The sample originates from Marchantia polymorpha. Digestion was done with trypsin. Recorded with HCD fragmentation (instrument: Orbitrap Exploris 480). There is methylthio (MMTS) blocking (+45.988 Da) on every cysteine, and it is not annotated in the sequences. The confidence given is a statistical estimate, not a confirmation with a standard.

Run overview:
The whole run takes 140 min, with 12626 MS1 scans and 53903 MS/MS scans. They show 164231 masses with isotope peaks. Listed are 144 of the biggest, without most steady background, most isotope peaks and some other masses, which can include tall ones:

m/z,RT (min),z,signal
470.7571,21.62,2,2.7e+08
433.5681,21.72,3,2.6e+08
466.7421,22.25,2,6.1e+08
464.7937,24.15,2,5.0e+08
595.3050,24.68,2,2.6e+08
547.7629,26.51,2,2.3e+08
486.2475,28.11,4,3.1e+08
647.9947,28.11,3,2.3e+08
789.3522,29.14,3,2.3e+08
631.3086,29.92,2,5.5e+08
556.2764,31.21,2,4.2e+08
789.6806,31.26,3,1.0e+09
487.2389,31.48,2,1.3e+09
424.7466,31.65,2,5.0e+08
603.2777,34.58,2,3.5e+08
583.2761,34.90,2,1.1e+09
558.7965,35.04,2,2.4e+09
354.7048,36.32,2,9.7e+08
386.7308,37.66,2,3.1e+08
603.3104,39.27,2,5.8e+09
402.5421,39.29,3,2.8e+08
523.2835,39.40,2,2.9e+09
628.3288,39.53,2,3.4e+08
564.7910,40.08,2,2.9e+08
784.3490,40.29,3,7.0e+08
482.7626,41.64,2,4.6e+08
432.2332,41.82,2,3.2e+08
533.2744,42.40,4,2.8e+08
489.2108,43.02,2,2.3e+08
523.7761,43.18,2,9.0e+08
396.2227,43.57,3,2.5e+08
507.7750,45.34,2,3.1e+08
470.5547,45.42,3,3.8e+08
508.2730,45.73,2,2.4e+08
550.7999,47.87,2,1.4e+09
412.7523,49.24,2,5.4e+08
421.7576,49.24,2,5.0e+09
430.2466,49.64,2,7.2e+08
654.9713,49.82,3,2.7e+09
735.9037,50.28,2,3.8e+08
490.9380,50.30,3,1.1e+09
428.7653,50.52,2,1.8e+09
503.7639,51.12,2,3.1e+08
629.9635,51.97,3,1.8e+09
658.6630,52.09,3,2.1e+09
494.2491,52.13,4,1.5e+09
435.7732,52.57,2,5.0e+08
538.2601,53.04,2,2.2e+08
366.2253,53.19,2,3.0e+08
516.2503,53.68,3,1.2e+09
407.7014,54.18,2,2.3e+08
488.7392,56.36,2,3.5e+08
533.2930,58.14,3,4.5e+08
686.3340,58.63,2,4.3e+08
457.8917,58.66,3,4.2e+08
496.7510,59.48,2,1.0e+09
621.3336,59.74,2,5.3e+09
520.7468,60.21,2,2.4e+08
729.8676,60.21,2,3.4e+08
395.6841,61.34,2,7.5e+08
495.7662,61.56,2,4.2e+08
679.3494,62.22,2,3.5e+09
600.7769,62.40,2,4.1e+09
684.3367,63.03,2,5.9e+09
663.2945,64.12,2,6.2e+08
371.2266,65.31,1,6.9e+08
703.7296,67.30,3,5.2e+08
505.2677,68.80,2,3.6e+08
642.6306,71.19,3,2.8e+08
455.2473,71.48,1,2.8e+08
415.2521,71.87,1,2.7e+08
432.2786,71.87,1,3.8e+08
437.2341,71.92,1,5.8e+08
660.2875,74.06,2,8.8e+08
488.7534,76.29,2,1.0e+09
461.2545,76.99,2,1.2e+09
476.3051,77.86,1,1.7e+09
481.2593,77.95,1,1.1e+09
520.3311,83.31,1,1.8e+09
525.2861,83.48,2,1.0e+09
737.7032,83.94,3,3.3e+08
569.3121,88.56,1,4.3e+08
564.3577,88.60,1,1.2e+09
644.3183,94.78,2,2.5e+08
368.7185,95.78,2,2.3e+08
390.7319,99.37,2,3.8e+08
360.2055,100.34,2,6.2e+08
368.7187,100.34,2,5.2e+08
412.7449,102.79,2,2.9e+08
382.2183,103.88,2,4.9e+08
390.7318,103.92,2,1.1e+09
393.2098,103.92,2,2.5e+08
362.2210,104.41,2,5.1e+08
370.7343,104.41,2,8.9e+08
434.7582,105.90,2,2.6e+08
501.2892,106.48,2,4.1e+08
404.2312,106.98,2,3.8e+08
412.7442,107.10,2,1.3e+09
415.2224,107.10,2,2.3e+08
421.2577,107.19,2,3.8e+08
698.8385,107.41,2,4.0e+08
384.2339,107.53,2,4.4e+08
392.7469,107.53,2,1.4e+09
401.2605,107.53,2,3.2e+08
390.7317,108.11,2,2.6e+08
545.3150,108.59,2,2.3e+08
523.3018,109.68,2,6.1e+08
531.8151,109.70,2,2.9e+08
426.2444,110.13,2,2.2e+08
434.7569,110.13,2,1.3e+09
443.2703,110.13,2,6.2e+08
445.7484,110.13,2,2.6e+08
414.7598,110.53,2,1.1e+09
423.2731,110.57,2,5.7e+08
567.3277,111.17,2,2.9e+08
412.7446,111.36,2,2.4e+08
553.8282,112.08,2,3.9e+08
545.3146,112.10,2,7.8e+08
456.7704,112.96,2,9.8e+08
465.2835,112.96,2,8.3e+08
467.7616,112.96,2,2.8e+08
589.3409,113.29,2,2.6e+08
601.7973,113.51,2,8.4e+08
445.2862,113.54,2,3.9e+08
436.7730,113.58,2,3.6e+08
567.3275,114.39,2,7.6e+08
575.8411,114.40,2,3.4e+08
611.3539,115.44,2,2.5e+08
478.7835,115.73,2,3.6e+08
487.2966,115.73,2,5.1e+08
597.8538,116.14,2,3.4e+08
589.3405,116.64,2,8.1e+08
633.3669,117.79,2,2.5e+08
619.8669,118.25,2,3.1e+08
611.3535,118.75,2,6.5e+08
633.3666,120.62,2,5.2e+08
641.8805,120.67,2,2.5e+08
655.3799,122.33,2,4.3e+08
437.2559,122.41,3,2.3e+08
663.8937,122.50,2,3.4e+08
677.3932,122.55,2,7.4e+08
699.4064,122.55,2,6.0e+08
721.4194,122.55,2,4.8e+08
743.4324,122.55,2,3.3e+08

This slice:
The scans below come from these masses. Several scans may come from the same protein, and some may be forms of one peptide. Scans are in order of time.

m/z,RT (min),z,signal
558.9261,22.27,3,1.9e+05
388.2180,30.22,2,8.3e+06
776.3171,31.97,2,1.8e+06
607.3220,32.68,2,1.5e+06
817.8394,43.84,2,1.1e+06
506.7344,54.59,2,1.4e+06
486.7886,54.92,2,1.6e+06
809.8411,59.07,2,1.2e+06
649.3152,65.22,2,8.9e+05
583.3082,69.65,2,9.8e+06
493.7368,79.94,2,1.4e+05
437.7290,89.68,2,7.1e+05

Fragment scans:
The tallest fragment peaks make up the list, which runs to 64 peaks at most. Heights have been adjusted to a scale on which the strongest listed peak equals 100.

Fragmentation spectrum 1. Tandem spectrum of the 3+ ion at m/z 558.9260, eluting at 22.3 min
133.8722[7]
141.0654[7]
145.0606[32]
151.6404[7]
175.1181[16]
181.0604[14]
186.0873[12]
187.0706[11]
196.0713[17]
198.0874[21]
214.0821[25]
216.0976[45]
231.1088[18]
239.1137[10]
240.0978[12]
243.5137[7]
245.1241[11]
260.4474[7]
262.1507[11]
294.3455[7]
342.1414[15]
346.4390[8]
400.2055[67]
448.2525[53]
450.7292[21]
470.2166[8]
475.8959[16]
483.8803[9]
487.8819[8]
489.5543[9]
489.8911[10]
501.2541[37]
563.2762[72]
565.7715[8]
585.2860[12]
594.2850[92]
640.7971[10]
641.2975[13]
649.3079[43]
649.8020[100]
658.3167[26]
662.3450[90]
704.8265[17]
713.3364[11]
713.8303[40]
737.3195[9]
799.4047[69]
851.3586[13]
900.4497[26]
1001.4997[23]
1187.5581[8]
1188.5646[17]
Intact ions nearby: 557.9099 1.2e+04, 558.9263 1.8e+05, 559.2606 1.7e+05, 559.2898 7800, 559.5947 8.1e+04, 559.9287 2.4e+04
Peak labels: 175.1181 [y1 +R] | 262.1507 [y2 +S] | 448.2525 [y4 +SV] | 563.2762 [y5 +D] | 662.3450 [y6 +V] | 799.4047 [y7 +H] | 400.2055 [y7^2+] | 900.4497 [y8 +T] | 450.7292 [y8^2+] | 1001.4997 [y9 +T] | 501.2541 [y9^2+] | 565.7715 [y10^2+ +E] | 1187.5581 [y11 +G] | 594.2850 [y11^2+] | 658.3167 [y12^2+ +Q] | 145.0606 [b2 +GS] | 245.1241 [y2-NH3] | 649.3079 [y12-H2O^2+] | 649.8020 [y12-NH3^2+] | 713.3364 [y13-H2O^2+] | 713.8303 [y13-NH3^2+] | 214.0821 [b3-H2O] | 342.1414 [b4-H2O] | 186.0873 [internal QG] | 187.0706 [internal GE] | 198.0874 [internal SQ-H2O] | 216.0976 [internal SQ] | 239.1137 [internal TH]
Peptide matches:
1. GSSQQGETTHVDSVSR [firm]

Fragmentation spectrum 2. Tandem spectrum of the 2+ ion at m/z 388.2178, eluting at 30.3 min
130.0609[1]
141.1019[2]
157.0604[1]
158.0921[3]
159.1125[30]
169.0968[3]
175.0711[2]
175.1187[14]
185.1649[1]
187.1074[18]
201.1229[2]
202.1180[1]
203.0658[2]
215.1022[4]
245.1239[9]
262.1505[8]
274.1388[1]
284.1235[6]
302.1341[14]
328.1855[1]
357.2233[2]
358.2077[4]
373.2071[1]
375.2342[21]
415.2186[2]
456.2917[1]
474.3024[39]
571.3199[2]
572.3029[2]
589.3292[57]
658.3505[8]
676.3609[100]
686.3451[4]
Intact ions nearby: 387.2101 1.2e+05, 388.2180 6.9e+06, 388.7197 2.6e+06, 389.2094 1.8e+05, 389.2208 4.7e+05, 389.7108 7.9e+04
Peak labels: 175.1187 [y1 +R] | 262.1505 [y2 +S] | 375.2342 [y3 +I] | 474.3024 [y4 +V] | 589.3292 [y5 +D] | 676.3609 [y6 +S] | 187.1074 [b2 +VS] | 302.1341 [b3 +D] | 158.0921 [y1-NH3] | 245.1239 [y2-NH3] | 357.2233 [y3-H2O] | 358.2077 [y3-NH3] | 456.2917 [y4-H2O] | 571.3199 [y5-H2O] | 572.3029 [y5-NH3] | 658.3505 [y6-H2O] | 169.0968 [b2-H2O] | 284.1235 [b3-H2O] | 159.1125 [a2] | 274.1388 [a3] | 175.0711 [internal SD-CO] | 201.1229 [internal IS] | 203.0658 [internal SD] | 215.1022 [internal DV] | 328.1855 [internal DVI] | 415.2186 [internal SDVI]
Peptide matches:
1. VSDVISR [firm]

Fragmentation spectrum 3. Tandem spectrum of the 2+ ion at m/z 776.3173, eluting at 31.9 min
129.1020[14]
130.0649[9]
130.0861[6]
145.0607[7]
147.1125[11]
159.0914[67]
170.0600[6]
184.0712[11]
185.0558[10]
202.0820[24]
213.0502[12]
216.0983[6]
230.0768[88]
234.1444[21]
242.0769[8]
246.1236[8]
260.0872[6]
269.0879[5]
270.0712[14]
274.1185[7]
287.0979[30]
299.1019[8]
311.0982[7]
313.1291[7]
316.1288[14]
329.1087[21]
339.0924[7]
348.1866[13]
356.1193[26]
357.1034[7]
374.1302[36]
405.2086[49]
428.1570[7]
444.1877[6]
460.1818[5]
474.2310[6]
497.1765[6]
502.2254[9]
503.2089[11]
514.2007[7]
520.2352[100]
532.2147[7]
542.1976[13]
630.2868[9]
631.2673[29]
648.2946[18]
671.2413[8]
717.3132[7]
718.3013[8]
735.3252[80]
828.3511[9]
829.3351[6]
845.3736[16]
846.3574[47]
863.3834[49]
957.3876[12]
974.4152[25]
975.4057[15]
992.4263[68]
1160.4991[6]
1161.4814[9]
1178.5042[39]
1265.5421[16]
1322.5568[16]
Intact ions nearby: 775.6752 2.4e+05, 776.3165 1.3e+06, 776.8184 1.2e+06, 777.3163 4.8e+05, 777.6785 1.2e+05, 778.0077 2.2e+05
Peak labels: 147.1125 [y1 +K] | 234.1444 [y2 +S] | 348.1866 [y3 +N] | 405.2086 [y4 +G] | 520.2352 [y5 +N(+0.98)] | 648.2946 [y6 +Q] | 735.3252 [y7 +S] | 863.3834 [y8 +Q] | 992.4263 [y9 +E] | 1178.5042 [y10 +W] | 1265.5421 [y11 +S] | 1322.5568 [y12 +G] | 230.0768 [b2 +ND] | 287.0979 [b3 +G] | 374.1302 [b4 +S] | 129.1020 [y1-H2O] | 130.0861 [y1-NH3] | 502.2254 [y5-H2O] | 503.2089 [y5-NH3] | 630.2868 [y6-H2O] | 631.2673 [y6-NH3] | 717.3132 [y7-H2O] | 718.3013 [y7-NH3] | 845.3736 [y8-H2O] | 846.3574 [y8-NH3] | 974.4152 [y9-H2O] | 975.4057 [y9-NH3] | 1160.4991 [y10-H2O] | 1161.4814 [y10-NH3] | 213.0502 [b2-NH3] | 269.0879 [b3-H2O] | 270.0712 [b3-NH3] | 356.1193 [b4-H2O] | 357.1034 [b4-NH3] | 542.1976 [b5-H2O] | 671.2413 [b6-H2O] | 202.0820 [a2] | 145.0607 [internal GS] | 216.0983 [internal QS] | 242.0769 [internal DGS-H2O] | 246.1236 [internal SW-CO] | 260.0872 [internal DGS] | 274.1185 [internal SW] | 316.1288 [internal WE] | 444.1877 [internal WEQ] | 460.1818 [internal GSWE] | 159.0914 [W immonium]
Peptide matches:
1. NDGSWEQSQN(+0.98)GNSK [firm]

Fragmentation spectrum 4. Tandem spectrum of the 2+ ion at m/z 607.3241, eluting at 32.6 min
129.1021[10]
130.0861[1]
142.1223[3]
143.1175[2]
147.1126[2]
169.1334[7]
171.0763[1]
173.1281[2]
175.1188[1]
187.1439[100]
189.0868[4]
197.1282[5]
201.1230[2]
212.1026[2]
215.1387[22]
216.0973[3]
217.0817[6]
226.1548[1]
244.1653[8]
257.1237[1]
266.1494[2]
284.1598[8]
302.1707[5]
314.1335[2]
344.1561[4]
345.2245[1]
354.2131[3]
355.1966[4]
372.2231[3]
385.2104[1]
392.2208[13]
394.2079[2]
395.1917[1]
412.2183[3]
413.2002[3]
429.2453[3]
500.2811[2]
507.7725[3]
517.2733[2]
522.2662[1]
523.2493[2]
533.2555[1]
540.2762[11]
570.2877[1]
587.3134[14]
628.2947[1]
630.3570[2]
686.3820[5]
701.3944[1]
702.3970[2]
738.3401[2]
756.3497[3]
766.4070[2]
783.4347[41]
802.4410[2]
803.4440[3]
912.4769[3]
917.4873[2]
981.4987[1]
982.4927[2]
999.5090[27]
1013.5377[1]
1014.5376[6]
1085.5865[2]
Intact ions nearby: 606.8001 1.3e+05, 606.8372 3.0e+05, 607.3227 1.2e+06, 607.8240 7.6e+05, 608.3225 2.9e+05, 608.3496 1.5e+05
Peak labels: 147.1126 [y1 +K] | 244.1653 [y2 +P] | 372.2231 [y3 +Q] | 500.2811 [y4 +Q] | 587.3134 [y5 +S] | 686.3820 [y6 +V] | 783.4347 [y7 +P] | 392.2208 [y7^2+] | 912.4769 [y8 +E] | 999.5090 [y9 +S] | 215.1387 [b2 +TI] | 302.1707 [b3 +S] | 129.1021 [y1-H2O] | 130.0861 [y1-NH3] | 226.1548 [y2-H2O] | 354.2131 [y3-H2O] | 355.1966 [y3-NH3] | 570.2877 [y5-NH3] | 766.4070 [y7-NH3] | 981.4987 [y9-H2O] | 197.1282 [b2-H2O] | 284.1598 [b3-H2O] | 413.2002 [b4-H2O] | 187.1439 [a2] | 173.1281 [internal IS-CO] | 189.0868 [internal SE-CO] | 201.1230 [internal IS] | 216.0973 [internal SQ] | 217.0817 [internal SE] | 257.1237 [internal QQ] | 314.1335 [internal SEP] | 344.1561 [internal SQQ] | 412.2183 [internal PVSQ] | 540.2762 [internal PVSQQ]
Peptide matches:
1. TISEPVSQQPK [firm]

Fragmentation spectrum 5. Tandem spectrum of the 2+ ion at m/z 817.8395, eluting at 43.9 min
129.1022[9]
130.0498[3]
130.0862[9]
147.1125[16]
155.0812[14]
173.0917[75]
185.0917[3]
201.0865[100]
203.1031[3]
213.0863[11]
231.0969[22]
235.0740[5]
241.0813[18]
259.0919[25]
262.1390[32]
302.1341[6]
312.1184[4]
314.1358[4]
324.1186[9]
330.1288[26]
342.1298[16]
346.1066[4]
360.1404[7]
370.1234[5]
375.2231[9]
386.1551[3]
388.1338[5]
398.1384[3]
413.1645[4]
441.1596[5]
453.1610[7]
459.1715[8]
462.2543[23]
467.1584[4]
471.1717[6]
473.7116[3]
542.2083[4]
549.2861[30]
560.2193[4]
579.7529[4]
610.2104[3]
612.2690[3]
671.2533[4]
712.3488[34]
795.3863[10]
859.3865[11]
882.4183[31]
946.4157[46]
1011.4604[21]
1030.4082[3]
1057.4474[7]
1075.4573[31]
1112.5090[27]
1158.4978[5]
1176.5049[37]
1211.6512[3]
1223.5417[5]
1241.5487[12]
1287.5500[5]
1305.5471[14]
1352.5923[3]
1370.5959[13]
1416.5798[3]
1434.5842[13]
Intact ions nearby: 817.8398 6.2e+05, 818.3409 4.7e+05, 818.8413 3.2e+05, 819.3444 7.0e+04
Peak labels: 147.1125 [y1 +K] | 262.1390 [y2 +D] | 375.2231 [y3 +I] | 462.2543 [y4 +S] | 549.2861 [y5 +S] | 712.3488 [y6 +Y] | 859.3865 [y7 +M(+15.99)] | 946.4157 [y8 +S] | 473.7116 [y8^2+] | 1075.4573 [y9 +E] | 1176.5049 [y10 +T] | 1305.5471 [y11 +E] | 1434.5842 [y12 +E] | 201.0865 [b2 +AE] | 330.1288 [b3 +E] | 459.1715 [b4 +E] | 560.2193 [b5 +T] | 129.1022 [y1-H2O] | 130.0862 [y1-NH3] | 795.3863 [y7-CH4SO] | 882.4183 [y8-CH4SO] | 1011.4604 [y9-CH4SO] | 1057.4474 [y9-H2O] | 1112.5090 [y10-CH4SO] | 1158.4978 [y10-H2O] | 579.7529 [y10-H2O^2+] | 1241.5487 [y11-CH4SO] | 1370.5959 [y12-CH4SO] | 1416.5798 [y12-H2O] | 312.1184 [b3-H2O] | 441.1596 [b4-H2O] | 542.2083 [b5-H2O] | 671.2533 [b6-H2O] | 173.0917 [a2] | 302.1341 [a3] | 203.1031 [internal ET-CO] | 213.0863 [internal ET-H2O] | 231.0969 [internal ET] | 235.0740 [internal SM(+15.99)] | 241.0813 [internal EE-H2O] | 259.0919 [internal EE] | 342.1298 [internal EET-H2O] | 360.1404 [internal EET] | 370.1234 [internal EEE-H2O] | 388.1338 [internal EEE] | 398.1384 [internal SM(+15.99)Y]
Peptide matches:
1. AEEETESM(+15.99)YSSIDK [firm]

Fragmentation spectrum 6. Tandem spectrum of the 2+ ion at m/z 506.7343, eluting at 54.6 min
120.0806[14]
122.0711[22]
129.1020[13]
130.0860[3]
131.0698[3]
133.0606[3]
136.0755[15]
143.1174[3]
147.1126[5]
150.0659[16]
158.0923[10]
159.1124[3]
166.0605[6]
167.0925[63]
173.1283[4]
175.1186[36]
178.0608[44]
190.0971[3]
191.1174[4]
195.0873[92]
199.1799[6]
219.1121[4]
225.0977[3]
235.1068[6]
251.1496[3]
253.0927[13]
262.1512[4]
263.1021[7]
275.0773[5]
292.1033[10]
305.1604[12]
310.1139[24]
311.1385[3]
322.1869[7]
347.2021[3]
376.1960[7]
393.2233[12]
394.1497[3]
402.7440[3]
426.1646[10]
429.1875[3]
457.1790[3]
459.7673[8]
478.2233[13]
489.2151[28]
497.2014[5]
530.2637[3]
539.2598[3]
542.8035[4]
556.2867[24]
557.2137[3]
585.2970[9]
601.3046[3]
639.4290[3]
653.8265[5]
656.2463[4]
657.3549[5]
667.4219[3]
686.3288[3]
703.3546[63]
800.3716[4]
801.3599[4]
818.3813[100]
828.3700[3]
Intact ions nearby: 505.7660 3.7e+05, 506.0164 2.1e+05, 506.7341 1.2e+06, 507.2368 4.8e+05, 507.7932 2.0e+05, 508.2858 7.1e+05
Peak labels: 175.1186 [y1 +R] | 322.1869 [y2 +F] | 393.2233 [y3 +A] | 556.2867 [y4 +Y] | 703.3546 [y5 +F] | 818.3813 [y6 +D] | 478.2233 [y7^2+ +H] | 195.0873 [b2 +GH] | 310.1139 [b3 +D] | 457.1790 [b4 +F] | 158.0923 [y1-NH3] | 305.1604 [y2-NH3] | 376.1960 [y3-NH3] | 539.2598 [y4-NH3] | 686.3288 [y5-NH3] | 800.3716 [y6-H2O] | 801.3599 [y6-NH3] | 292.1033 [b3-H2O] | 167.0925 [a2] | 429.1875 [a4] | 191.1174 [internal AF-CO] | 219.1121 [internal AF] | 225.0977 [internal HD-CO] | 235.1068 [internal YA] | 253.0927 [internal HD] | 263.1021 [internal DF] | 311.1385 [internal FY] | 426.1646 [internal DFY] | 497.2014 [internal DFYA] | 120.0806 [F immonium] | 136.0755 [Y immonium]
Peptide matches:
1. GHDFYAFR [firm]

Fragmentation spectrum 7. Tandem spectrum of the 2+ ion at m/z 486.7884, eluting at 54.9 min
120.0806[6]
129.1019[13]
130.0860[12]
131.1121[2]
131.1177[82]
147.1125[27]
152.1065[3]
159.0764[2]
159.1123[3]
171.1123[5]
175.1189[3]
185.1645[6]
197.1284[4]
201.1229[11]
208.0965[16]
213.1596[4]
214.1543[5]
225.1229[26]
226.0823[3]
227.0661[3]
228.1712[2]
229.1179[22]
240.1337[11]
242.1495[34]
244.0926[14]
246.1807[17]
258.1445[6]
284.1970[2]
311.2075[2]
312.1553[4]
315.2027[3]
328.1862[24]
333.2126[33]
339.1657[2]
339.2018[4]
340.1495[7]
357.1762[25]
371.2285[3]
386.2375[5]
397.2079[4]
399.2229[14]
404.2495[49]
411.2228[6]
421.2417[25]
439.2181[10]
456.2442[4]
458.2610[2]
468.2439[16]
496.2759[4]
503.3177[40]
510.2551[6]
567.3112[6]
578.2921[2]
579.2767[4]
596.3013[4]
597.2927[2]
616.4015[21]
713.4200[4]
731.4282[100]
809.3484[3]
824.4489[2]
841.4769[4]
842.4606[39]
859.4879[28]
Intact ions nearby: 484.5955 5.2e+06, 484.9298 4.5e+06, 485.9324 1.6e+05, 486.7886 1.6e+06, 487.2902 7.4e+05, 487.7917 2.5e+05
Peak labels: 147.1125 [y1 +K] | 246.1807 [y2 +V] | 333.2126 [y3 +S] | 404.2495 [y4 +A] | 503.3177 [y5 +V] | 616.4015 [y6 +I] | 731.4282 [y7 +D] | 859.4879 [y8 +Q] | 242.1495 [b2 +LQ] | 357.1762 [b3 +D] | 129.1019 [y1-H2O] | 130.0860 [y1-NH3] | 228.1712 [y2-H2O] | 315.2027 [y3-H2O] | 386.2375 [y4-H2O] | 713.4200 [y7-H2O] | 841.4769 [y8-H2O] | 842.4606 [y8-NH3] | 421.2417 [y8-H2O^2+] | 225.1229 [b2-NH3] | 339.1657 [b3-H2O] | 340.1495 [b3-NH3] | 214.1543 [a2] | 159.0764 [internal AS] | 171.1123 [internal VA] | 185.1645 [internal IV-CO] | 201.1229 [internal DI-CO] | 213.1596 [internal IV] | 229.1179 [internal DI] | 240.1337 [internal VAS-H2O] | 244.0926 [internal QD] | 258.1445 [internal VAS] | 284.1970 [internal IVA] | 328.1862 [internal DIV] | 371.2285 [internal IVAS] | 399.2229 [internal DIVA] | 456.2442 [internal QDIV]
Peptide matches:
1. LQDIVASVK [firm]

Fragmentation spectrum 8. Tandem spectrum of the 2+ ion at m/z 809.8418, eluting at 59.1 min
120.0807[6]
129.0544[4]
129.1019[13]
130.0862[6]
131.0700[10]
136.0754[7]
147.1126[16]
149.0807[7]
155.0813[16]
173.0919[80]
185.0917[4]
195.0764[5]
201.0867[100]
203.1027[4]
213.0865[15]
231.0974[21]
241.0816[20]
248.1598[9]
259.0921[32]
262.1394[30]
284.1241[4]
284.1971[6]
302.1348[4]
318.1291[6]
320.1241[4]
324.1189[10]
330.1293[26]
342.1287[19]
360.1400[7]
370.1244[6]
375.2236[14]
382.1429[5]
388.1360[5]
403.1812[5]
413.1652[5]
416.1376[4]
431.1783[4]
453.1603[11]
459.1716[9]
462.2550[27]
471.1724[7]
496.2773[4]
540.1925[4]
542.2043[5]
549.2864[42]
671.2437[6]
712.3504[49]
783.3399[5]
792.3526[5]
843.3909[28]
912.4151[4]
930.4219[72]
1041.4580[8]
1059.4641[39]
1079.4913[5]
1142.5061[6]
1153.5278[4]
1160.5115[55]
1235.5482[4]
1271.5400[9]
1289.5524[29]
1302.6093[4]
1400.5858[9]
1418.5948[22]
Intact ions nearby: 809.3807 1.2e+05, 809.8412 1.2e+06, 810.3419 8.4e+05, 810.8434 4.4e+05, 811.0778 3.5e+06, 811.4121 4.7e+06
Against scan 5, the neutral mass is about 16.00 Da lighter. The peaks in common include scan 5's b3, b4, y1, y2, y3, y4, y5 and y6. Shifted by that mass: that scan's y7 to 843.3909, y8 to 930.4219, y9 to 1059.4641, y10 to 1160.5115, y11 to 1289.5524.
Peak labels: 147.1126 [y1 +K] | 262.1394 [y2 +D] | 375.2236 [y3 +I] | 462.2550 [y4 +S] | 549.2864 [y5 +S] | 712.3504 [y6 +Y] | 843.3909 [y7 +M] | 930.4219 [y8 +S] | 1059.4641 [y9 +E] | 1160.5115 [y10 +T] | 1289.5524 [y11 +E] | 1418.5948 [y12 +E] | 201.0867 [b2 +AE] | 330.1293 [b3 +E] | 459.1716 [b4 +E] | 129.1019 [y1-H2O] | 130.0862 [y1-NH3] | 912.4151 [y8-H2O] | 1041.4580 [y9-H2O] | 1142.5061 [y10-H2O] | 1271.5400 [y11-H2O] | 1400.5858 [y12-H2O] | 542.2043 [b5-H2O] | 173.0919 [a2] | 302.1348 [a3] | 431.1783 [a4] | 203.1027 [internal ET-CO] | 213.0865 [internal ET-H2O] | 231.0974 [internal ET] | 241.0816 [internal EE-H2O] | 259.0921 [internal EE] | 318.1291 [internal TES] | 342.1287 [internal EET-H2O] | 360.1400 [internal EET] | 370.1244 [internal EEE-H2O] | 382.1429 [internal SMY] | 388.1360 [internal EEE] | 403.1812 [internal SSID] | 136.0754 [Y immonium]
Peptide matches:
1. AEEETESMYSSIDK [firm]

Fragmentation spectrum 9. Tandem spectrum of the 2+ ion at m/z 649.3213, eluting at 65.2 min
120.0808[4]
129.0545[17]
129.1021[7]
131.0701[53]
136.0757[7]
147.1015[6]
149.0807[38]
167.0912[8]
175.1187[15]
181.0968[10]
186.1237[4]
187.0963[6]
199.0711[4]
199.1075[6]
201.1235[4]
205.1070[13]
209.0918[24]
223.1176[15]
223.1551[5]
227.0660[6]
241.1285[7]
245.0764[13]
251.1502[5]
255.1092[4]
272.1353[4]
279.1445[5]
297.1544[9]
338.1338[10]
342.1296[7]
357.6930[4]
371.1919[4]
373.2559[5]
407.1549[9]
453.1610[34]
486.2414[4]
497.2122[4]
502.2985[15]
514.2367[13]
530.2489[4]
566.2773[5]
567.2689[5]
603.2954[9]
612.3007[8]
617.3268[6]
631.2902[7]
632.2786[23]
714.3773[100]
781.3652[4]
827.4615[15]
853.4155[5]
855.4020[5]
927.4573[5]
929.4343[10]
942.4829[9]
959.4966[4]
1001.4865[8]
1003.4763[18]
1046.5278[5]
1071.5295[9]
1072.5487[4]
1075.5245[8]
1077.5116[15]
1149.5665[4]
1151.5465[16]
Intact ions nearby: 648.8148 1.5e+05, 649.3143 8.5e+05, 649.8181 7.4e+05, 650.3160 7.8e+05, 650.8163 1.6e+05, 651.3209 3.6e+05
Peak labels: 175.1187 [y1 +R] | 373.2559 [y3 +VV] | 502.2985 [y4 +E] | 617.3268 [y5 +D] | 714.3773 [y6 +P] | 357.6930 [y6^2+] | 827.4615 [y7 +L] | 942.4829 [y8 +D] | 1071.5295 [y9 +E] | 1151.5465 [y10-NH3] | 209.0918 [b2-H2O] | 338.1338 [b3-H2O] | 453.1610 [b4-H2O] | 199.1075 [a2] | 342.1296 [internal PED]
Peptide matches:
1. EPEDLPDEVVR [good]

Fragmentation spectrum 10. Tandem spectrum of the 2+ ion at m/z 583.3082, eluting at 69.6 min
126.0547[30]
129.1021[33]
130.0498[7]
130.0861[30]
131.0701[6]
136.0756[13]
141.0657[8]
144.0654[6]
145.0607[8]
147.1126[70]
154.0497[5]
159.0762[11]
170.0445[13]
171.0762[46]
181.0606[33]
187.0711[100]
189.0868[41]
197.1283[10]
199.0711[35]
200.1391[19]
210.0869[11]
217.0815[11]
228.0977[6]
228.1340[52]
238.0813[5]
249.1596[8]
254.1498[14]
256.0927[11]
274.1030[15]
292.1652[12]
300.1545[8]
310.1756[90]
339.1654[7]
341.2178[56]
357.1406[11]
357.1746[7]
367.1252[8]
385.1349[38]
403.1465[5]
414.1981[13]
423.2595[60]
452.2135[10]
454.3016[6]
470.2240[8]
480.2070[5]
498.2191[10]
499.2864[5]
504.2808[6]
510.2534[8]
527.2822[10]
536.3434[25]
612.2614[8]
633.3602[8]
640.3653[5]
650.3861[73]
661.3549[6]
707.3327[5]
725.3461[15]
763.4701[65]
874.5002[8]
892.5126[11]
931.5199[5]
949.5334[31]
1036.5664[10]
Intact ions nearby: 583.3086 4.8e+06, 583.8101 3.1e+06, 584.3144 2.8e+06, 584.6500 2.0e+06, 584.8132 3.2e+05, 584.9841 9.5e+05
Peak labels: 147.1126 [y1 +K] | 310.1756 [y2 +Y] | 423.2595 [y3 +L] | 536.3434 [y4 +I] | 650.3861 [y5 +N] | 763.4701 [y6 +I] | 892.5126 [y7 +E] | 949.5334 [y8 +G] | 1036.5664 [y9 +S] | 217.0815 [b2 +ES] | 274.1030 [b3 +G] | 403.1465 [b4 +E] | 129.1021 [y1-H2O] | 130.0861 [y1-NH3] | 292.1652 [y2-H2O] | 633.3602 [y5-NH3] | 874.5002 [y7-H2O] | 931.5199 [y8-H2O] | 199.0711 [b2-H2O] | 256.0927 [b3-H2O] | 385.1349 [b4-H2O] | 498.2191 [b5-H2O] | 612.2614 [b6-H2O] | 725.3461 [b7-H2O] | 189.0868 [a2] | 145.0607 [internal SG] | 159.0762 [internal GE-CO] | 187.0711 [internal GE] | 200.1391 [internal IN-CO] | 228.1340 [internal IN] | 300.1545 [internal GEI] | 339.1654 [internal EIN-H2O] | 341.2178 [internal INI] | 357.1746 [internal EIN] | 414.1981 [internal GEIN] | 454.3016 [internal INIL] | 504.2808 [internal NILY] | 136.0756 [Y immonium]
Peptide matches:
1. ESGEINILYK [firm]

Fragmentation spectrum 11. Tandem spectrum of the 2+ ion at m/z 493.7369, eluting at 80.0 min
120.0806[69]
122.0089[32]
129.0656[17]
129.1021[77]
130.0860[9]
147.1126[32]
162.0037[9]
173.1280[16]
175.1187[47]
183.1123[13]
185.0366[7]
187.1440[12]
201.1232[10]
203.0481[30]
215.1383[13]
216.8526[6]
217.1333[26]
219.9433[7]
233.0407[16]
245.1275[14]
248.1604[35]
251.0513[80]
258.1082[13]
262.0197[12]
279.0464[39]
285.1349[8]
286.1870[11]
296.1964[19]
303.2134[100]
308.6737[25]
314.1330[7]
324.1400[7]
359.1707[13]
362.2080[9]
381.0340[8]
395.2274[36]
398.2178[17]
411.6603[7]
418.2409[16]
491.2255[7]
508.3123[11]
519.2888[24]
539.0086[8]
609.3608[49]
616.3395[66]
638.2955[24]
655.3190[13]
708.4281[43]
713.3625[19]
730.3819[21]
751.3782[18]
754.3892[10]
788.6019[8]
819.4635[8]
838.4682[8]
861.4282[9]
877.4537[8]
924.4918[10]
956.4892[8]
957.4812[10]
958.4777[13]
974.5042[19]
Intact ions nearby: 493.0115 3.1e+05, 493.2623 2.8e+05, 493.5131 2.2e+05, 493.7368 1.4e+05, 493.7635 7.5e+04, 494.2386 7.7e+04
Peak labels: 147.1126 [y1 +K] | 248.1604 [y2 +T] | 395.2274 [y3 +F] | 508.3123 [y4 +L] | 609.3608 [y5 +T] | 708.4281 [y6 +V] | 279.0464 [b2 +CE] | 129.1021 [y1-H2O] | 130.0860 [y1-NH3] | 819.4635 [y7-H2O] | 122.0089 [a1] | 251.0513 [a2] | 362.2080 [internal TLF] | 120.0806 [F immonium]
Peptide matches:
1. CEVTLFTK [firm]
Further peaks fit a co-eluting peptide: AGVQEIHFLPFNPTDKR [z=4] - 129.0656 [b2] | 175.1187 [y1] | 303.2134 [y2] | 418.2409 [y3] | 519.2888 [y4] | 616.3395 [y5] | 730.3819 [y6] | 877.4537 [y7] | 974.5042 [y8]

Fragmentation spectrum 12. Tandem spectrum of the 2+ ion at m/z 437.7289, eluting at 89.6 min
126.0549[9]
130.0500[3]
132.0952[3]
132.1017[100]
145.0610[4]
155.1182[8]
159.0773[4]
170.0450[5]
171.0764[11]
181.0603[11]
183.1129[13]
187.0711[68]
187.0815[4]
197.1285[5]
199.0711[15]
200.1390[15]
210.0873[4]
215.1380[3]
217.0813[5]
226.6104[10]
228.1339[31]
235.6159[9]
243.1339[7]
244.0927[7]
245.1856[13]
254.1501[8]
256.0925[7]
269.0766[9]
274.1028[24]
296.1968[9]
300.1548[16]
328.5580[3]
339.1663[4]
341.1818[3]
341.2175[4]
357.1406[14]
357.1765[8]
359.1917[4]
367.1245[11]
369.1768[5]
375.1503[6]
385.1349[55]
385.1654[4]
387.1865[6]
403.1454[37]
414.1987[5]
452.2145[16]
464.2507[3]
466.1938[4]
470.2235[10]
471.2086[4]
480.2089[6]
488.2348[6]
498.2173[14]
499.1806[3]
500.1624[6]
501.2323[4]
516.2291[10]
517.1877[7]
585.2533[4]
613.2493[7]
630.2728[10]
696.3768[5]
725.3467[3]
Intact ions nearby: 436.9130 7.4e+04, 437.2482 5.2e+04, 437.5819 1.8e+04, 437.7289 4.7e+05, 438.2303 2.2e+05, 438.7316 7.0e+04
Compared with scan 10, this peptide measures about 291.16 Da lighter. The peaks in common include that scan's b2, b3 and b4. Shifted by that mass: that scan's y3 to 132.1017 (y1 here), y4 to 245.1856 (y2 here).
Peak labels: 132.1017 [y1 +L] | 245.1856 [y2 +I] | 217.0813 [b2 +ES] | 274.1028 [b3 +G] | 403.1454 [b4 +E] | 516.2291 [b5 +I] | 630.2728 [b6 +N] | 341.2175 [y3-H2O] | 199.0711 [b2-H2O] | 256.0925 [b3-H2O] | 385.1349 [b4-H2O] | 498.2173 [b5-H2O] | 613.2493 [b6-NH3] | 725.3467 [b7-H2O] | 375.1503 [a4] | 488.2348 [a5] | 145.0610 [internal SG] | 159.0773 [internal GE-CO] | 187.0711 [internal GE] | 200.1390 [internal IN-CO] | 215.1380 [internal EI-CO] | 228.1339 [internal IN] | 243.1339 [internal EI] | 300.1548 [internal GEI] | 339.1663 [internal EIN-H2O] | 357.1765 [internal EIN] | 387.1865 [internal SGEI] | 414.1987 [internal GEIN]
Peptide matches:
1. ESGEINIL [firm]

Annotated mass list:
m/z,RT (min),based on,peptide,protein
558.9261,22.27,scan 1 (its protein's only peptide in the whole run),GSSQQGETTHVDSVSR,Uncharacterized protein (A0A176VE42) (rests on one peptide)
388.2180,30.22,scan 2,VSDVISR,Sigma 54 modulation/S30EA ribosomal protein C-terminal domain-containing protein (A0A176W9G9)
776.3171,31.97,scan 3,NDGSWEQSQN(+0.98)GNSK,Sigma 54 modulation/S30EA ribosomal protein C-terminal domain-containing protein (A0A176W9G9)
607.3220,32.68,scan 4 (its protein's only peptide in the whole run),TISEPVSQQPK,Amino acid transporter (A0A176VSV7) (rests on one peptide)
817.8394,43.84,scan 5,AEEETESM(+15.99)YSSIDK,Sigma 54 modulation/S30EA ribosomal protein C-terminal domain-containing protein (A0A176W9G9)
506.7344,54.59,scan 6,GHDFYAFR,Sigma 54 modulation/S30EA ribosomal protein C-terminal domain-containing protein (A0A176W9G9)
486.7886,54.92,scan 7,LQDIVASVK,CS domain-containing protein (A0A176VQ92)
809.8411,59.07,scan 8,AEEETESMYSSIDK,Sigma 54 modulation/S30EA ribosomal protein C-terminal domain-containing protein (A0A176W9G9)
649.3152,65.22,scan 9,EPEDLPDEVVR,Sigma 54 modulation/S30EA ribosomal protein C-terminal domain-containing protein (A0A176W9G9)
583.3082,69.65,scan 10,ESGEINILYK,Sigma 54 modulation/S30EA ribosomal protein C-terminal domain-containing protein (A0A176W9G9)
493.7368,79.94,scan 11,CEVTLFTK,Sigma 54 modulation/S30EA ribosomal protein C-terminal domain-containing protein (A0A176W9G9)
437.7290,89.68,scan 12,ESGEINIL,Sigma 54 modulation/S30EA ribosomal protein C-terminal domain-containing protein (A0A176W9G9)

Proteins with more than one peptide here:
- Scans 2, 3, 5, 6, 8, 9, 10, 11 and 12: 8 peptides of Sigma 54 modulation/S30EA ribosomal protein C-terminal domain-containing protein (AXG93_1513s1140, A0A176W9G9). These scans cover residues 156-163, 170-190, 232-242, 264-271, 274-283 and 296-309 of its 311 residues.